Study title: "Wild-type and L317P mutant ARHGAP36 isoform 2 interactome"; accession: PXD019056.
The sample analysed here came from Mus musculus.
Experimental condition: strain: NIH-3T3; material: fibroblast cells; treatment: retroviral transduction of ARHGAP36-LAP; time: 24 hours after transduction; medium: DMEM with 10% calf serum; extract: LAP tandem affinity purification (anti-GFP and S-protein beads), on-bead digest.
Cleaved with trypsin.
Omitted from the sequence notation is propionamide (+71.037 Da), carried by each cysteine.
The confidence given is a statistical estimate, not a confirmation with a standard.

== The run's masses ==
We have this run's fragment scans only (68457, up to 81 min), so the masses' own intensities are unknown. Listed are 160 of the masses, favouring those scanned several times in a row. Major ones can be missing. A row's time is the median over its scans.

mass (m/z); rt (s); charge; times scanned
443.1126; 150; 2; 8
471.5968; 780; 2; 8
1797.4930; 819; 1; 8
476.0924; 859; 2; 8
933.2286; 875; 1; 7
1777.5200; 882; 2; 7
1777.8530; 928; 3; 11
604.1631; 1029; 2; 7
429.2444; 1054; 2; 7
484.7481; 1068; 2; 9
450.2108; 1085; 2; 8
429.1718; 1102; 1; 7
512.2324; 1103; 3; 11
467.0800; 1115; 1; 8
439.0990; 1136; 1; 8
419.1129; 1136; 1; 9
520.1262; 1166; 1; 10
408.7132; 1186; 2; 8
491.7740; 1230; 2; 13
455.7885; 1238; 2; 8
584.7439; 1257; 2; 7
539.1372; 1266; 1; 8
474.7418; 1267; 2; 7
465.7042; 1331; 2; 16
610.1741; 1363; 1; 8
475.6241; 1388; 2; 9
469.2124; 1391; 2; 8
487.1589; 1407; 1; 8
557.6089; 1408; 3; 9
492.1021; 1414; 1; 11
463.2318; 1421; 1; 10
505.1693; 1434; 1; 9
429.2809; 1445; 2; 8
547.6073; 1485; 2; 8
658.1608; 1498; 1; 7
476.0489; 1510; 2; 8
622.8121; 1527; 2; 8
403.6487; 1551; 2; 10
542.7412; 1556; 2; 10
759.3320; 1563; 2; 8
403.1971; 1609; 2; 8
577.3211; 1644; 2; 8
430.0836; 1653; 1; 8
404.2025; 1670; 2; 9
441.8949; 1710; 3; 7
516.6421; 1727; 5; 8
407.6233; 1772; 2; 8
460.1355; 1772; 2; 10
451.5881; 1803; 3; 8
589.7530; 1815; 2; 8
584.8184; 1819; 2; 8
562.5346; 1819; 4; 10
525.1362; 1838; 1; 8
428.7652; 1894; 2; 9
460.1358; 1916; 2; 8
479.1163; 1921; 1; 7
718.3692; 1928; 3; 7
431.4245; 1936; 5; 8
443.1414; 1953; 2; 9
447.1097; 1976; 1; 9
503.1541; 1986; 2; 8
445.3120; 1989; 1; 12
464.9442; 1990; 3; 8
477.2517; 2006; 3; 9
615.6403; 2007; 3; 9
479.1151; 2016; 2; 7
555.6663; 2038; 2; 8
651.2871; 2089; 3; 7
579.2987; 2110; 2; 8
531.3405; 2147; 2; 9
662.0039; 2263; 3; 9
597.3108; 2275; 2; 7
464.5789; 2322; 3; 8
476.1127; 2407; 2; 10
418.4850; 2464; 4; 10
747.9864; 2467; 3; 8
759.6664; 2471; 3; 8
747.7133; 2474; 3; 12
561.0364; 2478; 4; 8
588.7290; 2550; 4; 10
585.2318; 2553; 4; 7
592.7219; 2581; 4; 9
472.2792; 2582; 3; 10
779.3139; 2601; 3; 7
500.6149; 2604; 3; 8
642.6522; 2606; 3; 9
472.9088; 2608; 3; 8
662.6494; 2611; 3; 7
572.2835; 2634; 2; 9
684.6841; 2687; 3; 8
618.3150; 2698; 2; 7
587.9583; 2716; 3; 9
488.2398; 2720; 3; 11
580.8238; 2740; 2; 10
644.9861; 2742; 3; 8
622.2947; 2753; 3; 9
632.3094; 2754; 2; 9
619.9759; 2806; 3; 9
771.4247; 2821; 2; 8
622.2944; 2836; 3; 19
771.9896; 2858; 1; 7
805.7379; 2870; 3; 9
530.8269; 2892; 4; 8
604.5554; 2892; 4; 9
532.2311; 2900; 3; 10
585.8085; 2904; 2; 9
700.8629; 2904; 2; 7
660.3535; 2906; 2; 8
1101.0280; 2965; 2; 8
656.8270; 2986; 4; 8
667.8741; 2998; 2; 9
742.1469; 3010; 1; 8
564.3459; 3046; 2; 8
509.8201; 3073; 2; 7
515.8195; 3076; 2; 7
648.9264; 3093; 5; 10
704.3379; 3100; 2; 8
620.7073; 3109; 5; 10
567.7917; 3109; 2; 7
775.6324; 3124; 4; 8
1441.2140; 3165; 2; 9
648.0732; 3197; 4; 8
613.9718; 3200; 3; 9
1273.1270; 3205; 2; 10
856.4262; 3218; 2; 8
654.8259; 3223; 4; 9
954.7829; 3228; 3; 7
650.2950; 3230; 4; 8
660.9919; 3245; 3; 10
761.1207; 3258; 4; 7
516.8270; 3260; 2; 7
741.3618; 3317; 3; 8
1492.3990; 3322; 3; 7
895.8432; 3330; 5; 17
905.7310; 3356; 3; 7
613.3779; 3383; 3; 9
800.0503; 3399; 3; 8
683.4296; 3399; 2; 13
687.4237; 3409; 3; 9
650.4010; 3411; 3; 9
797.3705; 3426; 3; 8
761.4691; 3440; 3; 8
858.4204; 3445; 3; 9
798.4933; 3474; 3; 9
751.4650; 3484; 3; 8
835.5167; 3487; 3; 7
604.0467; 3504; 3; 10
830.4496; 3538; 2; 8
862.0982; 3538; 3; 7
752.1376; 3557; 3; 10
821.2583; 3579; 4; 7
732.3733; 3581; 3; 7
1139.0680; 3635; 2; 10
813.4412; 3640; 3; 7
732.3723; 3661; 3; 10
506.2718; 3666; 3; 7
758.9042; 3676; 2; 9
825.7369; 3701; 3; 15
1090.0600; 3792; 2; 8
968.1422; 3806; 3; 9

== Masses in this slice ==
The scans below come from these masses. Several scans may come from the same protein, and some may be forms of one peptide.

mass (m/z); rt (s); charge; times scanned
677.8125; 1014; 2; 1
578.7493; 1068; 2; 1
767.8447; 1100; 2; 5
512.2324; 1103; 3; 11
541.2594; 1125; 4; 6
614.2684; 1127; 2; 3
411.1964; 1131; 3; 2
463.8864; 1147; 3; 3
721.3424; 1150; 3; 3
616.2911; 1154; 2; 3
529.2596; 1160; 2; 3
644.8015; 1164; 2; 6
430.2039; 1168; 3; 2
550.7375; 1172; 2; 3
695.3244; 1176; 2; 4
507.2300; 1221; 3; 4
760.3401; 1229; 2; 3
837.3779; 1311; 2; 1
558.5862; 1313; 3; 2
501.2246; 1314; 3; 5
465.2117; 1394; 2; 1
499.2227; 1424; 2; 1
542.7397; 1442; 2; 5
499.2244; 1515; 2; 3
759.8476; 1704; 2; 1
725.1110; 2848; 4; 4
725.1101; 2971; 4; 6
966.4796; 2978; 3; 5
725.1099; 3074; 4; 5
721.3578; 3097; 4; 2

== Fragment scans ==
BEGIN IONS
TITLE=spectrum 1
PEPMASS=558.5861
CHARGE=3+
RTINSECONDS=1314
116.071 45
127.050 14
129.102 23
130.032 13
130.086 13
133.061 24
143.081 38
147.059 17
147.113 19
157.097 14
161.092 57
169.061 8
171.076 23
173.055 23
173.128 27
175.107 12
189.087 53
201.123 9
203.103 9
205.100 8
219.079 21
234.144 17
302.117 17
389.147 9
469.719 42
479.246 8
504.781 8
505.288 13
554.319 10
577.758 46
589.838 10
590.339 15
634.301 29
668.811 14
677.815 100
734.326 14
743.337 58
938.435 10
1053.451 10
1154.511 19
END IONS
Interpretation: STMSITDCRETGSSK
Posterior probability: 99%
Peaks accounted for: 677.815: y12^2, 743.337: y13^2, 161.092: y3^2, 189.087: b2, 577.758: y10^2, 469.719: y8^2, 634.301: y11^2, 173.128: int(SI-CO), 171.076: b2-H2O, 129.102: y1-H2O, 219.079: int(MS), 147.113: y1, 1154.511: y10, 302.117: b3-H2O, 234.144: y2, 668.811: y12-H2O^2, 734.326: y13-H2O^2, 130.086: y1-NH3, 938.435: y8, 389.147: b4-H2O, 201.123: int(SI), 479.246: y5

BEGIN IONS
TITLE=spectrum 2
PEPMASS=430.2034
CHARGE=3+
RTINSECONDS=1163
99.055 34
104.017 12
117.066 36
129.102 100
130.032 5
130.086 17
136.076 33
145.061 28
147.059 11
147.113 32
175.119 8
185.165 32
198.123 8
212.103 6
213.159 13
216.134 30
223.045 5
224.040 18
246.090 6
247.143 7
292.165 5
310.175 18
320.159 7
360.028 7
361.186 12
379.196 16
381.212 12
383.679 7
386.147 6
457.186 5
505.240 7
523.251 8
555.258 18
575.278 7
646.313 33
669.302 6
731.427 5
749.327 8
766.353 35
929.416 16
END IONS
Interpretation: GSSKYPNCAYK
Posterior probability: 99%
Peaks accounted for: 129.102: y1-H2O, 117.066: a2, 766.353: y6, 136.076: Imm-Y, 147.113: y1, 216.134: int(SK), 145.061: b2, 555.258: y4, 310.175: y2, 130.086: y1-NH3, 929.416: y7, 379.196: int(SKY), 381.212: y3, 361.186: int(SKY-H2O), 198.123: int(SK-H2O), 523.251: b5, 749.327: y6-NH3, 383.679: y6^2, 505.240: b5-H2O, 669.302: y5, 246.090: int(CA), 386.147: int(PNC), 212.103: int(PN), 292.165: y2-H2O, 457.186: int(PNCA)

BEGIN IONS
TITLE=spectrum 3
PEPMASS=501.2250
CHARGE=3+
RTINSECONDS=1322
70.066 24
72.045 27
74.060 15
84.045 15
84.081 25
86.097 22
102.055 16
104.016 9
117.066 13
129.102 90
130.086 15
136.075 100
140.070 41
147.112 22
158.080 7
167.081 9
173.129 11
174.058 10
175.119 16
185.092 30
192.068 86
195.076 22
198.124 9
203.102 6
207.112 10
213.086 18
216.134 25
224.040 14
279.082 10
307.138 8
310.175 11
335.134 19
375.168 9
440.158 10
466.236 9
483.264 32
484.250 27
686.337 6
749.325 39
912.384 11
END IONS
Interpretation: ETGSSKYPN(-nh3)CAYK
Posterior probability: 40%
Peaks accounted for: 136.075: Imm-Y, 129.102: y1-H2O, 749.325: y6, 84.081: Imm-K-NH3, 70.066: Imm-P, 147.112: y1, 213.086: b2-H2O, 102.055: a1, 74.060: y1^2, 130.086: y1-NH3, 84.045: Imm-E-H2O, 912.384: y7, 310.175: y2, 440.158: int(PN(-nh3)CA), 375.168: y6^2, 203.102: a2

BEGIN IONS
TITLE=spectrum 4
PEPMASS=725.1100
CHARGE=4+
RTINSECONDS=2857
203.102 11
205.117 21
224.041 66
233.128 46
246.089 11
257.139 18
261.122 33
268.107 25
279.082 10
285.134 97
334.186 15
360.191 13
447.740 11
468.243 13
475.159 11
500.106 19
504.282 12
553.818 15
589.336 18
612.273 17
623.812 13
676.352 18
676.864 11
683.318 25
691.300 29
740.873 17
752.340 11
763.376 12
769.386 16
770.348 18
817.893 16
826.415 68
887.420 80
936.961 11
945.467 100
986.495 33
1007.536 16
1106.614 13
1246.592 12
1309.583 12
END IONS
Interpretation: TTQANKHIIVACEGNPYVPVH(ox)FDASV
Posterior probability: 70%
Peaks accounted for: 887.420: y8, 826.415: b15^2, 233.128: int(PY-CO), 986.495: y9, 261.122: int(PY), 691.300: y6, 205.117: y2, 589.336: b11^2, 676.352: b12^2, 612.273: int(PVH(ox)FD), 740.873: b13^2, 769.386: b14^2, 817.893: b15-NH3^2, 553.818: b10^2, 360.191: int(PYV), 623.812: y11^2, 1106.614: b10, 504.282: b9^2, 1246.592: y11, 763.376: b7-H2O, 246.089: int(AC), 447.740: b8^2, 203.102: b2, 475.159: int(CEGN)

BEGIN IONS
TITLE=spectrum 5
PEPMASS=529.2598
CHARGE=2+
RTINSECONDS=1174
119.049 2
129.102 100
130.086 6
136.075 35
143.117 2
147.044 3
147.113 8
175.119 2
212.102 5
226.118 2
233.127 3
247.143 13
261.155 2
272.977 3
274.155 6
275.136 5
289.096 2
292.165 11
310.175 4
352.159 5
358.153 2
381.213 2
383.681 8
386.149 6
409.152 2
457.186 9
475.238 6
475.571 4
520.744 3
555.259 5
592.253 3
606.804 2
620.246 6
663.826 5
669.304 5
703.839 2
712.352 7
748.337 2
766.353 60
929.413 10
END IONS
Against scan 2, this peptide measures about 231.08 Da lighter. Recurring here: that scan's y1, y2, y3, y4, y5, y6, y6^2 and y7. Moved by the same mass: scan 2's b5 to 292.165 (b2 here).
Interpretation: KYPNCAYK
Posterior probability: 99%
Peaks accounted for: 129.102: y1-H2O, 766.353: y6, 136.075: Imm-Y, 292.165: b2, 929.413: y7, 457.186: int(PNCA), 147.113: y1, 383.681: y6^2, 386.149: int(PNC), 620.246: int(PNCAY), 274.155: b2-H2O, 130.086: y1-NH3, 212.102: int(PN), 275.136: b2-NH3, 555.259: y4, 669.304: y5, 310.175: y2, 520.744: precursor-NH3^2, 748.337: b6, 409.152: int(CAY), 289.096: int(NC), 381.213: y3

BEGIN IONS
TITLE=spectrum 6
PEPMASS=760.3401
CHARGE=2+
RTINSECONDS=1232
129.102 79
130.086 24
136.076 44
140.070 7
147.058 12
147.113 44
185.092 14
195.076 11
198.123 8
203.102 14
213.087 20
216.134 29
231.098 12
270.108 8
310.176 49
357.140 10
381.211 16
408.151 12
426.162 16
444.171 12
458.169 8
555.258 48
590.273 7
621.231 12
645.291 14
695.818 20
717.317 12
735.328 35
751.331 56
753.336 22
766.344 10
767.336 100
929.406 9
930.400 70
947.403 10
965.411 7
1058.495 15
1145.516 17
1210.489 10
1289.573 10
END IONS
Compared with scan 2, this peptide measures about 231.08 Da heavier. Shared peaks include that scan's y1, y2, y3 and y4.
Interpretation: ETGSSKYPN(deam)CAYK
Posterior probability: 99%
Peaks accounted for: 767.336: y6, 129.102: y1-H2O, 930.400: y7, 751.331: precursor-H2O^2, 310.176: y2, 555.258: y4, 136.076: Imm-Y, 147.113: y1, 735.328: b7-H2O, 216.134: int(SK), 130.086: y1-NH3, 753.336: b7, 695.818: y12^2, 213.087: b2-H2O, 1145.516: y9, 381.211: y3, 1058.495: y8, 203.102: a2, 645.291: y11^2, 621.231: int(PN(deam)CAY), 444.171: b5-H2O, 231.098: b2, 357.140: b4-H2O, 1289.573: y11, 1210.489: b11, 947.403: b9-H2O, 458.169: int(PN(deam)CA), 198.123: int(SK-H2O), 270.108: b3-H2O, 590.273: b6, 965.411: b9

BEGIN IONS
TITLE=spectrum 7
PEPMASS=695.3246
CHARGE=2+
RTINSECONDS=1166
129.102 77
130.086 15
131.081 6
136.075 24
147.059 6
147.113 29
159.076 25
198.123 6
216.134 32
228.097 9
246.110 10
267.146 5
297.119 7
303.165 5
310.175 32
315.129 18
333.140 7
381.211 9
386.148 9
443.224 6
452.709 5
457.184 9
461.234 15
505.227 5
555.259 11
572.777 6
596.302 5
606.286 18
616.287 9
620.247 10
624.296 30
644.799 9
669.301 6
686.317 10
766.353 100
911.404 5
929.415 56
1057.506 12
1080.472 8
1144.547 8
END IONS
Compared with scan 2, the neutral mass is about 101.05 Da heavier. Recurring here: that scan's y1, y2, y3, y4, y5, y6 and y7. Shifted by that mass: scan 2's b2 to 246.110 (b3 here), b5 to 624.296 (b6 here).
Interpretation: TGSSKYPNCAYK
Posterior probability: 99%
Peaks accounted for: 766.353: y6, 129.102: y1-H2O, 929.415: y7, 216.134: int(SK), 310.175: y2, 624.296: b6, 147.113: y1, 159.076: b2, 136.075: Imm-Y, 606.286: b6-H2O, 315.129: b4-H2O, 461.234: b5, 130.086: y1-NH3, 1057.506: y8, 555.259: y4, 246.110: b3, 686.317: precursor-H2O^2, 620.247: int(PNCAY), 457.184: int(PNCA), 644.799: y11^2, 386.148: int(PNC), 381.211: y3, 616.287: y10^2, 228.097: b3-H2O, 1080.472: b10, 1144.547: y9, 333.140: b4, 443.224: b5-H2O, 572.777: y9^2, 198.123: int(SK-H2O), 669.301: y5, 131.081: a2, 596.302: a6, 303.165: int(SSK), 505.227: b9^2

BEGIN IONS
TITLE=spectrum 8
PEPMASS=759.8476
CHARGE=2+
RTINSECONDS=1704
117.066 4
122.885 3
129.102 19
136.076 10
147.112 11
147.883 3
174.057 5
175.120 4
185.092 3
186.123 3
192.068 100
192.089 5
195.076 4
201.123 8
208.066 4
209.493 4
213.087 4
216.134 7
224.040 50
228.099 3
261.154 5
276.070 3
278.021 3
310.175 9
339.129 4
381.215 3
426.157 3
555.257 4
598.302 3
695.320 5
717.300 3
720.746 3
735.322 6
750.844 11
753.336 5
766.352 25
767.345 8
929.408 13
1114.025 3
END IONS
Against scan 6, this peptide measures about 0.98 Da lighter. Recurring here: scan 6's b7, y1, y2, y3 and y4. Shifted by that mass, divided by the ion's charge: scan 6's y6 to 766.352, y7 to 929.408, y12^2 to 695.320.
Interpretation: ETGSSKYPNCAYK
Posterior probability: 99%
Peaks accounted for: 766.352: y6, 129.102: y1-H2O, 929.408: y7, 147.112: y1, 750.844: precursor-H2O^2, 136.076: Imm-Y, 310.175: y2, 735.322: b7-H2O, 695.320: y12^2, 753.336: b7, 213.087: b2-H2O, 555.257: y4, 381.215: y3

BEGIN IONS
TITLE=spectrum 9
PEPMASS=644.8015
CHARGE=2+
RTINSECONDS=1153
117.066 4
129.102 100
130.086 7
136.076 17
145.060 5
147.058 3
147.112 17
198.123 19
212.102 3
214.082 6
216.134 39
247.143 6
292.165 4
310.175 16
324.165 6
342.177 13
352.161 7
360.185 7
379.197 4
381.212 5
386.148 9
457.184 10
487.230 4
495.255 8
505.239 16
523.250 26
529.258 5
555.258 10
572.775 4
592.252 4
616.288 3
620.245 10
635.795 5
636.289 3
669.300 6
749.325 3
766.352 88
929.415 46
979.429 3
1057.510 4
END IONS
The same neutral mass as scan 2, at another charge and at about the same time. Shared peaks include that scan's b5, y1, y2, y3, y4, y5, y6 and y7.
Interpretation: GSSKYPNCAYK
Posterior probability: 99%
Peaks accounted for: 129.102: y1-H2O, 766.352: y6, 929.415: y7, 216.134: int(SK), 523.250: b5, 198.123: int(SK-H2O), 147.112: y1, 136.076: Imm-Y, 310.175: y2, 505.239: b5-H2O, 342.177: b4-H2O, 457.184: int(PNCA), 620.245: int(PNCAY), 555.258: y4, 386.148: int(PNC), 495.255: a5, 130.086: y1-NH3, 360.185: b4, 669.300: y5, 214.082: b3-H2O, 529.258: y8^2, 635.795: precursor-H2O^2, 145.060: b2, 381.212: y3, 572.775: y9^2, 292.165: y2-H2O, 1057.510: y8, 117.066: a2, 379.197: int(SKY), 212.102: int(PN), 636.289: precursor-NH3^2, 979.429: b9, 616.288: y10^2, 749.325: y6-NH3

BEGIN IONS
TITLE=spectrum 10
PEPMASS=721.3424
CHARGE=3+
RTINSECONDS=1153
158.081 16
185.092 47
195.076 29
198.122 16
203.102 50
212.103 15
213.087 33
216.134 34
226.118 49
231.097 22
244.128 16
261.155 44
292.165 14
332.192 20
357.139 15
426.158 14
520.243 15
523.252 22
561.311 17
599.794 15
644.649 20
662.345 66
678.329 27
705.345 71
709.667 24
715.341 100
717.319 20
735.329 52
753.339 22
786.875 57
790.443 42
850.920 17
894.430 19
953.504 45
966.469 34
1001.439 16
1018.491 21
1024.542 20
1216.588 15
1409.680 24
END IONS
Against scan 8, the neutral mass is about 643.32 Da heavier. Shared peaks include that scan's b7. Shifted by that mass: that scan's y1 to 790.443 (y7 here), y2 to 953.504 (y8 here), y3 to 1024.542 (y9 here), y6 to 1409.680 (y12 here).
Interpretation: ETGSSKYPNCAYKTTQANK
Posterior probability: 99%
Peaks accounted for: 715.341: precursor-H2O^3, 705.345: y12^2, 662.345: y6, 786.875: y13^2, 735.329: b7-H2O, 203.102: a2, 953.504: y8, 261.155: y2, 790.443: y7, 966.469: y17^2, 216.134: int(SK), 213.087: b2-H2O, 678.329: y18^3, 1409.680: y12, 753.339: b7, 231.097: b2, 644.649: y17^3, 332.192: y3, 1024.542: y9, 894.430: y15^2, 850.920: y14^2, 198.122: int(SK-H2O), 244.128: y2-NH3, 357.139: b4-H2O, 212.103: int(PN), 599.794: y10^2, 292.165: int(KY)

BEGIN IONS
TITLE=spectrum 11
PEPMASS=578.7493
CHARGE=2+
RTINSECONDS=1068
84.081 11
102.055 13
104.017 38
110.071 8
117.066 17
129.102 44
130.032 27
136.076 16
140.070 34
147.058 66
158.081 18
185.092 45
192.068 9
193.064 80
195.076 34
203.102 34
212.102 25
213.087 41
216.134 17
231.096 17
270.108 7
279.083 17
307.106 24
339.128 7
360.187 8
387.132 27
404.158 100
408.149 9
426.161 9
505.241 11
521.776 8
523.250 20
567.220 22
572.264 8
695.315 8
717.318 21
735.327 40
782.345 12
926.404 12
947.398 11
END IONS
Compared with scan 8, this peptide measures about 362.20 Da lighter. Shifted by that mass: that scan's y4 to 193.064 (y1 here), y6 to 404.158 (y3 here), y7 to 567.220 (y4 here).
Interpretation: ETGSSKYPNC
Posterior probability: 99%
Peaks accounted for: 404.158: y3, 193.064: y1, 213.087: b2-H2O, 735.327: b7-H2O, 203.102: a2, 387.132: y3-NH3, 212.102: int(PN), 307.106: y2, 567.220: y4, 231.096: b2, 216.134: int(SK), 136.076: Imm-Y, 102.055: a1, 782.345: y6, 926.404: y8, 84.081: Imm-K-NH3, 947.398: b9-NH3, 360.187: int(GSSK), 572.264: b6-H2O, 695.315: y5, 270.108: b3-H2O

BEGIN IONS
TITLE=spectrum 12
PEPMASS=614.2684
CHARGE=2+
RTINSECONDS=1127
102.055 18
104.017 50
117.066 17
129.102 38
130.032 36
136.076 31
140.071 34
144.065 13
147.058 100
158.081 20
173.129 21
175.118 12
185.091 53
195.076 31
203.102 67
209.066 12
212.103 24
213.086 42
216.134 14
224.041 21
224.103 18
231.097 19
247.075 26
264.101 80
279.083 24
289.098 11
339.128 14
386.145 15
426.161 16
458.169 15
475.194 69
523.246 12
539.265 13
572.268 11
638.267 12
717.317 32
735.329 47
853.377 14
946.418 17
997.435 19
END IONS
Against scan 11, this peptide measures about 71.04 Da heavier. The peaks in common include that scan's b2. Shifted by that mass: that scan's y1 to 264.101 (y2 here), y3 to 475.194 (y4 here), y4 to 638.267 (y5 here), y6 to 853.377 (y7 here), y8 to 997.435 (y9 here).
Interpretation: ETGSSKYPNCA
Posterior probability: 99%
Peaks accounted for: 264.101: y2, 475.194: y4, 203.102: a2, 735.329: b7-H2O, 213.086: b2-H2O, 136.076: Imm-Y, 212.103: int(PN), 997.435: y9, 231.097: b2, 102.055: a1, 946.418: b9-H2O, 458.169: y4-NH3, 386.145: int(PNC), 853.377: y7, 216.134: int(SK), 638.267: y5, 572.268: b6-H2O, 289.098: int(NC)

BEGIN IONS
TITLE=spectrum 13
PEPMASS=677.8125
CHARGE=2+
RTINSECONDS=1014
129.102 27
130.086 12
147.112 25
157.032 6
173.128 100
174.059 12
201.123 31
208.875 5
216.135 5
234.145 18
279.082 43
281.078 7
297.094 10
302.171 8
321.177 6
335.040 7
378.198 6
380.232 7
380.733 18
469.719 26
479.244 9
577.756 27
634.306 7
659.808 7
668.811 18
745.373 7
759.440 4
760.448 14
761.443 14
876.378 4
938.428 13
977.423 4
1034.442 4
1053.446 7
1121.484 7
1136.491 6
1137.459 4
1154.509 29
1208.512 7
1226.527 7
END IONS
Relative to scan 1, this peptide measures about 319.13 Da lighter. Shared peaks include scan 1's y1, y2, y5, y8, y8^2, y10, y10^2 and y11^2.
Interpretation: SITDCRETGSSK
Posterior probability: 99%
Peaks accounted for: 173.128: a2, 201.123: b2, 1154.509: y10, 129.102: y1-H2O, 577.756: y10^2, 469.719: y8^2, 147.112: y1, 234.145: y2, 668.811: precursor-H2O^2, 938.428: y8, 130.086: y1-NH3, 479.244: y5, 302.171: b3, 634.306: y11^2, 1053.446: y9, 1208.512: b11, 1121.484: b10, 378.198: y4, 321.177: y3, 1136.491: y10-H2O, 216.135: y2-H2O, 876.378: b7, 977.423: b8, 1034.442: b9

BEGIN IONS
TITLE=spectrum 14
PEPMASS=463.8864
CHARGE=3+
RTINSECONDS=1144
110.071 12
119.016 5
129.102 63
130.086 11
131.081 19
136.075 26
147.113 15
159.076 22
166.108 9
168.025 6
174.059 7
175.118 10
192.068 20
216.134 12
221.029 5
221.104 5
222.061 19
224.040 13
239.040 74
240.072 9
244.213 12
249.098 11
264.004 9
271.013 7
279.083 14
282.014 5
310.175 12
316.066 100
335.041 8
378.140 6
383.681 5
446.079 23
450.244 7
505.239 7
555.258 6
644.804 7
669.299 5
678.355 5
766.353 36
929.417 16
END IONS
The same neutral mass as scan 7, at another charge and at about the same time. The peaks in common include that scan's b2, y1, y2, y4, y5, y6, y7 and y11^2.
Interpretation: TGSSKYPNCAYK
Posterior probability: 99%
Peaks accounted for: 129.102: y1-H2O, 766.353: y6, 136.075: Imm-Y, 159.076: b2, 131.081: a2, 929.417: y7, 147.113: y1, 310.175: y2, 130.086: y1-NH3, 644.804: y11^2, 555.258: y4, 383.681: y6^2, 669.299: y5

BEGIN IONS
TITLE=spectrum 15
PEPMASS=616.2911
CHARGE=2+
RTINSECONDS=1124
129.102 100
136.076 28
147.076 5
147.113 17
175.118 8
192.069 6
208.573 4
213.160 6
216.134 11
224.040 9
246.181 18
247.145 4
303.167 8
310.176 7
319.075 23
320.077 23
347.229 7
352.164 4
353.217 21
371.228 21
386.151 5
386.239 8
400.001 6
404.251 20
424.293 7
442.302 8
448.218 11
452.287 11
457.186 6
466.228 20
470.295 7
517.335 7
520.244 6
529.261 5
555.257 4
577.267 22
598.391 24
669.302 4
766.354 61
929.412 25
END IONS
Relative to scan 2, the neutral mass is about 57.02 Da lighter. Recurring here: scan 2's y1, y2, y4, y5, y6 and y7. Moved by the same mass: that scan's b5 to 466.228 (b4 here).
Interpretation: SSKYPNCAYK
Posterior probability: 99%
Peaks accounted for: 129.102: y1-H2O, 766.354: y6, 136.076: Imm-Y, 929.412: y7, 466.228: b4, 147.113: y1, 448.218: b4-H2O, 303.167: b3, 310.176: y2, 457.186: int(PNCA), 386.151: int(PNC), 147.076: a2, 529.261: y8^2, 555.257: y4, 669.302: y5

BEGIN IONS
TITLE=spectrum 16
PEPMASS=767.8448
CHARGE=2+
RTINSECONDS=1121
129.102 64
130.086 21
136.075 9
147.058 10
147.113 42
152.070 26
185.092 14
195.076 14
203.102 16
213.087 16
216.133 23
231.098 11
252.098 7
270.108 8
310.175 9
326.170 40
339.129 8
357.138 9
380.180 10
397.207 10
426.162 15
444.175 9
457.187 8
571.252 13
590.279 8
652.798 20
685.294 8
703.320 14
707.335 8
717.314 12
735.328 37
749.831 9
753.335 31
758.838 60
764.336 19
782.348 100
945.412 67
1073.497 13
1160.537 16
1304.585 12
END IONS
Interpretation: none found

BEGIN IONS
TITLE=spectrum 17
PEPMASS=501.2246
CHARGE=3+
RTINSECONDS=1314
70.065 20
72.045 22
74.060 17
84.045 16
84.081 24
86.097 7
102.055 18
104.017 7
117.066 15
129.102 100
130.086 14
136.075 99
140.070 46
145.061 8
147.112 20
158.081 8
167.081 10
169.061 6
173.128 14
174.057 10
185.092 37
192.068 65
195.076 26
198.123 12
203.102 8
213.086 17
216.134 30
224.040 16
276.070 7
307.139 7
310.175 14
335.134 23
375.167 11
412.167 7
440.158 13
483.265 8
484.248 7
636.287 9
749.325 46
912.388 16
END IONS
Interpretation: ETGSSKYPN(-nh3)CAYK
Posterior probability: 40%
Peaks accounted for: 129.102: y1-H2O, 136.075: Imm-Y, 749.325: y6, 84.081: Imm-K-NH3, 147.112: y1, 70.065: Imm-P, 102.055: a1, 213.086: b2-H2O, 74.060: y1^2, 912.388: y7, 84.045: Imm-E-H2O, 130.086: y1-NH3, 310.175: y2, 440.158: int(PN(-nh3)CA), 375.167: y6^2, 636.287: y11^2, 203.102: a2

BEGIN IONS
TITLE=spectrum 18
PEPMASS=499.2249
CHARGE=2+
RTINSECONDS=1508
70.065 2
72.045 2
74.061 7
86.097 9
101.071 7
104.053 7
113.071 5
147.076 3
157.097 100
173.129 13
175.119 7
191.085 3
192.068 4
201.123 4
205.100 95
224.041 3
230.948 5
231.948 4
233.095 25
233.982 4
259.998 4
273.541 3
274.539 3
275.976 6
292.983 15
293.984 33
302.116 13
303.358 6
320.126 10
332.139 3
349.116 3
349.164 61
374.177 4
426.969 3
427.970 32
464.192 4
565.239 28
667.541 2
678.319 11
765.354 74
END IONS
Interpretation: TMSITDCR
Posterior probability: 99%
Peaks accounted for: 205.100: a2, 765.354: y6, 349.164: y2, 565.239: y4, 233.095: b2, 173.129: int(SI-CO), 302.116: b3-H2O, 678.319: y5, 320.126: b3, 86.097: Imm-L/I, 104.053: Imm-M, 74.061: a1, 175.119: y1, 201.123: int(SI), 464.192: y3, 374.177: y6-H2O^2, 332.139: y2-NH3

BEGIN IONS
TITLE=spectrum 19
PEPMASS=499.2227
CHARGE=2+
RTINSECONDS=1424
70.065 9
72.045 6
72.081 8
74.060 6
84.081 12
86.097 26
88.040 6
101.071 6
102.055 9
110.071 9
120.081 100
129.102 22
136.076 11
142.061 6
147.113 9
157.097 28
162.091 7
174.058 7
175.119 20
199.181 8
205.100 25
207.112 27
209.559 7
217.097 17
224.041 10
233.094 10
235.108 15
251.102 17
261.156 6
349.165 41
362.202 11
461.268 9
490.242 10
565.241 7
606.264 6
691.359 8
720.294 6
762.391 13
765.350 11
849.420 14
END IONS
Same precursor as scan 18. Shared peaks include that scan's b2, y1, y2, y4 and y6.
Interpretation: TMSITDCR
Posterior probability: 98%
Peaks accounted for: 349.165: y2, 86.097: Imm-L/I, 205.100: a2, 175.119: y1, 765.350: y6, 233.094: b2, 565.241: y4, 74.060: a1, 88.040: Imm-D

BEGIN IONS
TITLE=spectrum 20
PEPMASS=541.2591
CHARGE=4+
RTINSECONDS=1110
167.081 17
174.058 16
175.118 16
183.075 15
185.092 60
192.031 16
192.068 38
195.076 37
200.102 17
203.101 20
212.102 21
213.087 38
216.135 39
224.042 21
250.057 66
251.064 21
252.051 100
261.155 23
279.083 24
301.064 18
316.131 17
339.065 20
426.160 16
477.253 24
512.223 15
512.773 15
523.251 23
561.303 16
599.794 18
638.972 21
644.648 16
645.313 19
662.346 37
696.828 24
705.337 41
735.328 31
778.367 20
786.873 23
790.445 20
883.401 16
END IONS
The same neutral mass as scan 10, at another charge. Shared peaks include that scan's y2, y6, y7, y10^2, y12^2, y13^2 and y17^3.
Interpretation: ETGSSKYPNCAYKTTQANK
Posterior probability: 99%
Peaks accounted for: 705.337: y12^2, 213.087: b2-H2O, 662.346: y6, 735.328: b7-H2O, 477.253: y8^2, 696.828: y12-NH3^2, 261.155: y2, 786.873: y13^2, 790.445: y7, 778.367: y13-NH3^2, 203.101: a2, 645.313: y6-NH3, 599.794: y10^2, 644.648: y17^3, 561.303: y5, 512.773: y9^2

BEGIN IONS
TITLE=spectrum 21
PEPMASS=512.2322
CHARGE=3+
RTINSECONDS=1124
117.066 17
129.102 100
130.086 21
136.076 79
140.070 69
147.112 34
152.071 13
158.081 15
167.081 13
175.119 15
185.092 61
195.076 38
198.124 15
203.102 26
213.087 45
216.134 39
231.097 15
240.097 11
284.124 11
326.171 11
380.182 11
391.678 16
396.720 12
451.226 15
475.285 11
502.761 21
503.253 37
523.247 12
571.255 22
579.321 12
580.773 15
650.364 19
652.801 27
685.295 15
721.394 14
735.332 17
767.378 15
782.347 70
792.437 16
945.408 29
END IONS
Interpretation: no confident match

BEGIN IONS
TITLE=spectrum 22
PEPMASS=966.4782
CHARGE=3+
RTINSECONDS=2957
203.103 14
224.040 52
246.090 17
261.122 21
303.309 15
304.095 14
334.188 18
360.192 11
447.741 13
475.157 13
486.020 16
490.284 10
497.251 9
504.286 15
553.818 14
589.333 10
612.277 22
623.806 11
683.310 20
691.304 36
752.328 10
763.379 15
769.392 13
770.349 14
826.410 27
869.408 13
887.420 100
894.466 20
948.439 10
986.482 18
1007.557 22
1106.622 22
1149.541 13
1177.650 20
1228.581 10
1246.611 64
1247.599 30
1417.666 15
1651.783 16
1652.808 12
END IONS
Interpretation: TTQANKHIIVACEGNPYVPVH(ox)FDASV
Posterior probability: 35%
Peaks accounted for: 887.420: y8, 1246.611: y11, 691.304: y6, 826.410: b15^2, 1106.622: b10, 1007.557: b9, 612.277: int(PVH(ox)FD), 261.122: int(PY), 894.466: b8, 1177.650: b11, 683.310: int(PVH(ox)FDA), 986.482: y9, 246.090: int(AC), 1651.783: b15, 504.286: b9^2, 1417.666: y13, 763.379: b7-H2O, 203.103: b2, 553.818: b10^2, 304.095: int(CE), 475.157: int(CEGN), 769.392: b14^2, 447.741: b8^2, 1149.541: y10, 869.408: y8-H2O, 360.192: int(PYV), 623.806: y11^2, 1228.581: y11-H2O, 589.333: b11^2, 497.251: int(PVH(ox)F)

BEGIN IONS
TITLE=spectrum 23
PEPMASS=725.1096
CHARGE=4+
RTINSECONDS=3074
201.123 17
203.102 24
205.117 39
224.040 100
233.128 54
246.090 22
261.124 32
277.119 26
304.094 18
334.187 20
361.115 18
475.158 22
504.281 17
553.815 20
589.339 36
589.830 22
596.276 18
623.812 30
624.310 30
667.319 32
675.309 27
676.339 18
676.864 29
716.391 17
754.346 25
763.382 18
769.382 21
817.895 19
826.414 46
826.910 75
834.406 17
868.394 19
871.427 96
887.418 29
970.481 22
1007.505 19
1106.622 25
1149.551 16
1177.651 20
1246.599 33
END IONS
Interpretation: not identified

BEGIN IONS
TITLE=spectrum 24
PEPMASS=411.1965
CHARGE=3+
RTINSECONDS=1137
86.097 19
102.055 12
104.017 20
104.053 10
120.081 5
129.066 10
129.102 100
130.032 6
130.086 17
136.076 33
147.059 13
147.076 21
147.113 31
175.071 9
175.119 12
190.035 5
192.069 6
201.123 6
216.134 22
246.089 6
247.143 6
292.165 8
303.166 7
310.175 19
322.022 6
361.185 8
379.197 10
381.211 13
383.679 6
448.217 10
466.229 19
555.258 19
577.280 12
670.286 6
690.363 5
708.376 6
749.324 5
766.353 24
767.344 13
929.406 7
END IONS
Same neutral mass as scan 15, at another charge and at about the same time. Recurring here: that scan's b3, b4, y1, y2, y4 and y6.
Interpretation: SSKYPNCAYK
Posterior probability: 99%
Peaks accounted for: 129.102: y1-H2O, 136.076: Imm-Y, 147.113: y1, 766.353: y6, 216.134: int(SK), 147.076: a2, 555.258: y4, 466.229: b4, 310.175: y2, 130.086: y1-NH3, 381.211: y3, 448.217: b4-H2O, 379.197: int(SKY), 175.071: b2, 361.185: int(SKY-H2O), 292.165: y2-H2O, 303.166: b3, 383.679: y6^2, 246.089: int(CA), 749.324: y6-NH3

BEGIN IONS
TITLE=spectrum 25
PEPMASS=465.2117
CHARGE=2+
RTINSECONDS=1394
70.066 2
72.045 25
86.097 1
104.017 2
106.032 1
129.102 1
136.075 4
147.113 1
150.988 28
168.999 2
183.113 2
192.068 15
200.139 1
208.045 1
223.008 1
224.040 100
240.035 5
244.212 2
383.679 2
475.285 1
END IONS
Interpretation: YPNCAYK
Posterior probability: 90%
Peaks accounted for: 136.075: Imm-Y, 70.066: Imm-P, 383.679: y6^2, 129.102: y1-H2O, 147.113: y1

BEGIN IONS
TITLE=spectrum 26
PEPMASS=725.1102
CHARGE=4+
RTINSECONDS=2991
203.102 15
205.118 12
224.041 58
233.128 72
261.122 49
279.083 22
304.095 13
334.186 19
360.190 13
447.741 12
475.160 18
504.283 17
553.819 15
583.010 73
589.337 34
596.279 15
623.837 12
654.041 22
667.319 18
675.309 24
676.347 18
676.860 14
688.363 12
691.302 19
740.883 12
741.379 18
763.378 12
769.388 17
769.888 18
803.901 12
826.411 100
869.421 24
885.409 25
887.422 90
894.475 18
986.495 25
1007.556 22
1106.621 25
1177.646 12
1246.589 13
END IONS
Interpretation: TTQANKHIIVACEGNPYVPVH(ox)FDASV
Posterior probability: 20%
Also possible: TTQANKHIIVACEGNPYVP(ox)VHFDASV (confidence 15%)
The site of the modification is ambiguous.
Peaks accounted for, taking the likeliest candidate: 826.411: b15^2, 887.422: y8, 233.128: int(PY-CO), 261.122: int(PY), 589.337: b11^2, 986.495: y9, 1106.621: b10, 869.421: y8-H2O, 1007.556: b9, 691.302: y6, 475.160: int(CEGN), 769.888: b14^2 M+1, 894.475: b8, 741.379: b13^2 M+1, 504.283: b9^2, 769.388: b14^2, 203.102: b2, 553.819: b10^2, 360.190: int(PYV), 304.095: int(CE), 1246.589: y11, 205.118: y2, 763.378: b7-H2O, 447.741: b8^2, 1177.646: b11, 740.883: b13^2

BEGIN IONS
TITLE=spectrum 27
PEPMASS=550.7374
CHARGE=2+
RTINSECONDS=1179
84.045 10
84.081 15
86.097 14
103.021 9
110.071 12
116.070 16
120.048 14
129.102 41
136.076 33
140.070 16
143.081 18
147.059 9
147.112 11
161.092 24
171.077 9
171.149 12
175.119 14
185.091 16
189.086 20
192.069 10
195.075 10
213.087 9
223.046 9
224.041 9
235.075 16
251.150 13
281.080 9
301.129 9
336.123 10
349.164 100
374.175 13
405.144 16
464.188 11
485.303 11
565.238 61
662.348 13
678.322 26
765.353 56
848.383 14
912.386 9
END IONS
Relative to scan 18, the neutral mass is about 103.02 Da heavier. Shared peaks include that scan's y1, y2, y3, y4, y5 and y6. Shifted by that mass: scan 18's b2 to 336.123 (b3 here).
Interpretation: STM(ox)SITDCR
Posterior probability: 99%
Peaks accounted for: 349.164: y2, 565.238: y4, 765.353: y6, 678.322: y5, 161.092: a2, 189.086: b2, 235.075: int(M(ox)S), 405.144: b4-H2O, 175.119: y1, 86.097: Imm-L/I, 374.175: y6-H2O^2, 464.188: y3, 336.123: b3, 171.077: b2-H2O, 912.386: y7

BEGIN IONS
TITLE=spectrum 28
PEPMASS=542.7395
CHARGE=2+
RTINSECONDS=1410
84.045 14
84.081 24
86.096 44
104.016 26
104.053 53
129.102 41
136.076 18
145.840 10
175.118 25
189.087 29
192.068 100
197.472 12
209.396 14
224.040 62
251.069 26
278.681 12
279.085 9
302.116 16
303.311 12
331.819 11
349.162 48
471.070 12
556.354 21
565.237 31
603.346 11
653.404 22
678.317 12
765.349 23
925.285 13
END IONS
Compared with scan 27, the neutral mass is about 16.00 Da lighter. Recurring here: that scan's b2, y1, y2, y4, y5 and y6.
Interpretation: STMSITDCR
Posterior probability: 99%
Peaks accounted for: 104.053: Imm-M, 349.162: y2, 86.096: Imm-L/I, 565.237: y4, 189.087: b2, 175.118: y1, 765.349: y6, 302.116: b3-H2O, 678.317: y5

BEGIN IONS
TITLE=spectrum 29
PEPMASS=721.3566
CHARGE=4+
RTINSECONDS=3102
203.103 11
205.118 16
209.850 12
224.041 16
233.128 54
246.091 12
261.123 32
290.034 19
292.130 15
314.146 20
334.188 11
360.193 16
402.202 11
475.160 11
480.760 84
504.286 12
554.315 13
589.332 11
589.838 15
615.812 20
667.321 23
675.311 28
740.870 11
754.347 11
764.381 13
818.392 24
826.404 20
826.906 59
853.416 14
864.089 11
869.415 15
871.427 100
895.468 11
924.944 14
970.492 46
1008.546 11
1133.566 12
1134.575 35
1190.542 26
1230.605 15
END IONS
Interpretation: TTQAN(deam)KHIIVACEGNPYVPVHFDASV
Posterior probability: 70%
Also possible: TTQ(deam)ANKHIIVACEGNPYVPVHFDASV (confidence 15%)
The site of the modification is ambiguous.
Peaks accounted for, taking the likeliest candidate: 871.427: y8, 826.906: b15^2, 233.128: int(PY-CO), 970.492: y9, 261.123: int(PY), 675.311: y6, 818.392: b15-NH3^2, 667.321: int(PVHFDA), 615.812: y11^2, 360.193: int(PYV), 205.118: y2, 589.838: b11^2, 1230.605: y11, 853.416: y8-H2O, 554.315: b10^2, 764.381: b7-H2O, 1133.566: y10, 246.091: int(AC), 203.103: b2, 334.188: int(PVH), 475.160: int(CEGN), 402.202: b4, 1008.546: b9, 895.468: b8

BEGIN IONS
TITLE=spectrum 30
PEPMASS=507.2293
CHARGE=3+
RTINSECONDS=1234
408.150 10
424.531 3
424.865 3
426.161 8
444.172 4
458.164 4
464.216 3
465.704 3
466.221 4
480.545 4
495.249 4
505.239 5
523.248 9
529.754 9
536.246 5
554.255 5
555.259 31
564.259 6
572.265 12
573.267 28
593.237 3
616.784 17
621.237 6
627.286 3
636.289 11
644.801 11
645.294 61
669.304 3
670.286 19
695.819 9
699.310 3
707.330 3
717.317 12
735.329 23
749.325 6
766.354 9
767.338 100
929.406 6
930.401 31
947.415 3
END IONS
The same neutral mass as scan 6, at another charge and at about the same time. Shared peaks include that scan's y4, y6, y7, y11^2 and y12^2.
Interpretation: ETGSSKYPN(deam)CAYK
Posterior probability: 99%
Peaks accounted for: 767.338: y6, 645.294: y11^2, 555.259: y4, 930.401: y7, 573.267: y9^2, 735.329: b7-H2O, 670.286: y5, 616.784: y10^2, 572.265: b6-H2O, 636.289: y11-H2O^2, 529.754: y8^2, 695.819: y12^2, 621.237: int(PN(deam)CAY), 564.259: y9-H2O^2, 444.172: b5-H2O, 465.704: y7^2, 947.415: b9-H2O, 464.216: y12^3

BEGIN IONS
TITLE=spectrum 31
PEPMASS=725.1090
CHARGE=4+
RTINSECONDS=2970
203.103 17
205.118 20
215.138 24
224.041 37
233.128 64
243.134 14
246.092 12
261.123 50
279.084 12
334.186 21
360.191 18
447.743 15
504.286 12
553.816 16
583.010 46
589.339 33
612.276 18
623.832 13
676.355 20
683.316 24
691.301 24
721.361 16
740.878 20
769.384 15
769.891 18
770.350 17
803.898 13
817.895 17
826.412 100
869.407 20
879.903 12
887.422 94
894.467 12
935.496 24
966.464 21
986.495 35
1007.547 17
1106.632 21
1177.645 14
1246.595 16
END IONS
Interpretation: TTQANKHIIVACEGNPYVPVH(ox)FDASV
Posterior probability: 70%
Peaks accounted for: 826.412: b15^2, 887.422: y8, 233.128: int(PY-CO), 261.123: int(PY), 986.495: y9, 589.339: b11^2, 691.301: y6, 683.316: int(PVH(ox)FDA), 1106.632: b10, 869.407: y8-H2O, 740.878: b13^2, 676.355: b12^2, 205.118: y2, 360.191: int(PYV), 612.276: int(PVH(ox)FD), 769.891: b14^2 M+1, 817.895: b15-NH3^2, 1007.547: b9, 203.103: b2, 1246.595: y11, 553.816: b10^2, 447.743: b8^2, 769.384: b14^2, 894.467: b8, 504.286: b9^2, 246.092: int(AC)

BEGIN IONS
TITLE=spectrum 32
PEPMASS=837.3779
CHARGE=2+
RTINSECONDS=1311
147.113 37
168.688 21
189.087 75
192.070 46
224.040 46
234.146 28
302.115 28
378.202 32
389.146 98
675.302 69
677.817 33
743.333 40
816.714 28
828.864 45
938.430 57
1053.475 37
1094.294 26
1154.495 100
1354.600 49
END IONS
Same neutral mass as scan 1, in a different charge state and at about the same time. Shared peaks include scan 1's b2, y1, y2, y8, y10, y12^2 and y13^2.
Interpretation: STMSITDCRETGSSK
Posterior probability: 99%
Peaks accounted for: 1154.495: y10, 389.146: b4-H2O, 189.087: b2, 938.430: y8, 1354.600: y12, 828.864: precursor-NH3^2, 743.333: y13^2, 147.113: y1, 1053.475: y9, 677.817: y12^2, 378.202: y4, 302.115: b3-H2O, 234.146: y2

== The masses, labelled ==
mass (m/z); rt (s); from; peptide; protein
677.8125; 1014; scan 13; SITDCRETGSSK; RNASE1 of Bos taurus, a contaminant
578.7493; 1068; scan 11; ETGSSKYPNC; RNASE1 of Bos taurus, a contaminant
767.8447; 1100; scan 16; unlabelled; -
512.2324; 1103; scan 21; unlabelled; -
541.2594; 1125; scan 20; ETGSSKYPNCAYKTTQANK; RNASE1 of Bos taurus, a contaminant
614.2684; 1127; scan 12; ETGSSKYPNCA; RNASE1 of Bos taurus, a contaminant
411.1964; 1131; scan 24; SSKYPNCAYK; RNASE1 of Bos taurus, a contaminant
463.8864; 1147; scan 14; TGSSKYPNCAYK; RNASE1 of Bos taurus, a contaminant
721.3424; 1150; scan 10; ETGSSKYPNCAYKTTQANK; RNASE1 of Bos taurus, a contaminant
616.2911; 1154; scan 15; SSKYPNCAYK; RNASE1 of Bos taurus, a contaminant
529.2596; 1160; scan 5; KYPNCAYK; RNASE1 of Bos taurus, a contaminant
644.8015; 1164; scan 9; GSSKYPNCAYK; RNASE1 of Bos taurus, a contaminant
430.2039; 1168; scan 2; GSSKYPNCAYK; RNASE1 of Bos taurus, a contaminant
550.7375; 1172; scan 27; STM(ox)SITDCR; RNASE1 of Bos taurus, a contaminant
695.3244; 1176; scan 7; TGSSKYPNCAYK; RNASE1 of Bos taurus, a contaminant
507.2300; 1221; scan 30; ETGSSKYPN(deam)CAYK; RNASE1 of Bos taurus, a contaminant
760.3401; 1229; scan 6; ETGSSKYPN(deam)CAYK; RNASE1 of Bos taurus, a contaminant
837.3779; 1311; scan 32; STMSITDCRETGSSK; RNASE1 of Bos taurus, a contaminant
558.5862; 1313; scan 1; STMSITDCRETGSSK; RNASE1 of Bos taurus, a contaminant
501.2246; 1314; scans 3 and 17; ETGSSKYPN(-nh3)CAYK (only a guess); RNASE1 of Bos taurus, a contaminant, if the peptide is right
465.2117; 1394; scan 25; YPNCAYK; RNASE1 of Bos taurus, a contaminant
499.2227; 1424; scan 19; TMSITDCR; RNASE1 of Bos taurus, a contaminant
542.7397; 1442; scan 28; STMSITDCR; RNASE1 of Bos taurus, a contaminant
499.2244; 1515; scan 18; TMSITDCR; RNASE1 of Bos taurus, a contaminant
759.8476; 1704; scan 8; ETGSSKYPNCAYK; RNASE1 of Bos taurus, a contaminant
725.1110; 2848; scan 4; TTQANKHIIVACEGNPYVPVH(ox)FDASV (uncertain); RNASE1 of Bos taurus, a contaminant, if the peptide is right
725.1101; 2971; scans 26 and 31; TTQANKHIIVACEGNPYVPVH(ox)FDASV (uncertain); RNASE1 of Bos taurus, a contaminant, if the peptide is right
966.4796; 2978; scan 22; TTQANKHIIVACEGNPYVPVH(ox)FDASV (only a guess); RNASE1 of Bos taurus, a contaminant, if the peptide is right
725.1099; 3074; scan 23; unlabelled; -
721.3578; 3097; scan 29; TTQAN(deam)KHIIVACEGNPYVPVHFDASV (site uncertain); RNASE1 of Bos taurus, a contaminant

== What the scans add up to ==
- Scans 1, 2, 5, 6, 7, 8, 9, 10, 11, 12, 13, 14, 15, 18, 19, 20, 24, 25, 27, 28, 29, 30 and 32: 14 peptides of Ribonuclease pancreatic (RNASE1, P61823, Bos taurus), a common contaminant. These scans cover residues 103-150 of its 150 residues. Scans 3, 4, 17, 22, 26 and 31 may belong here too.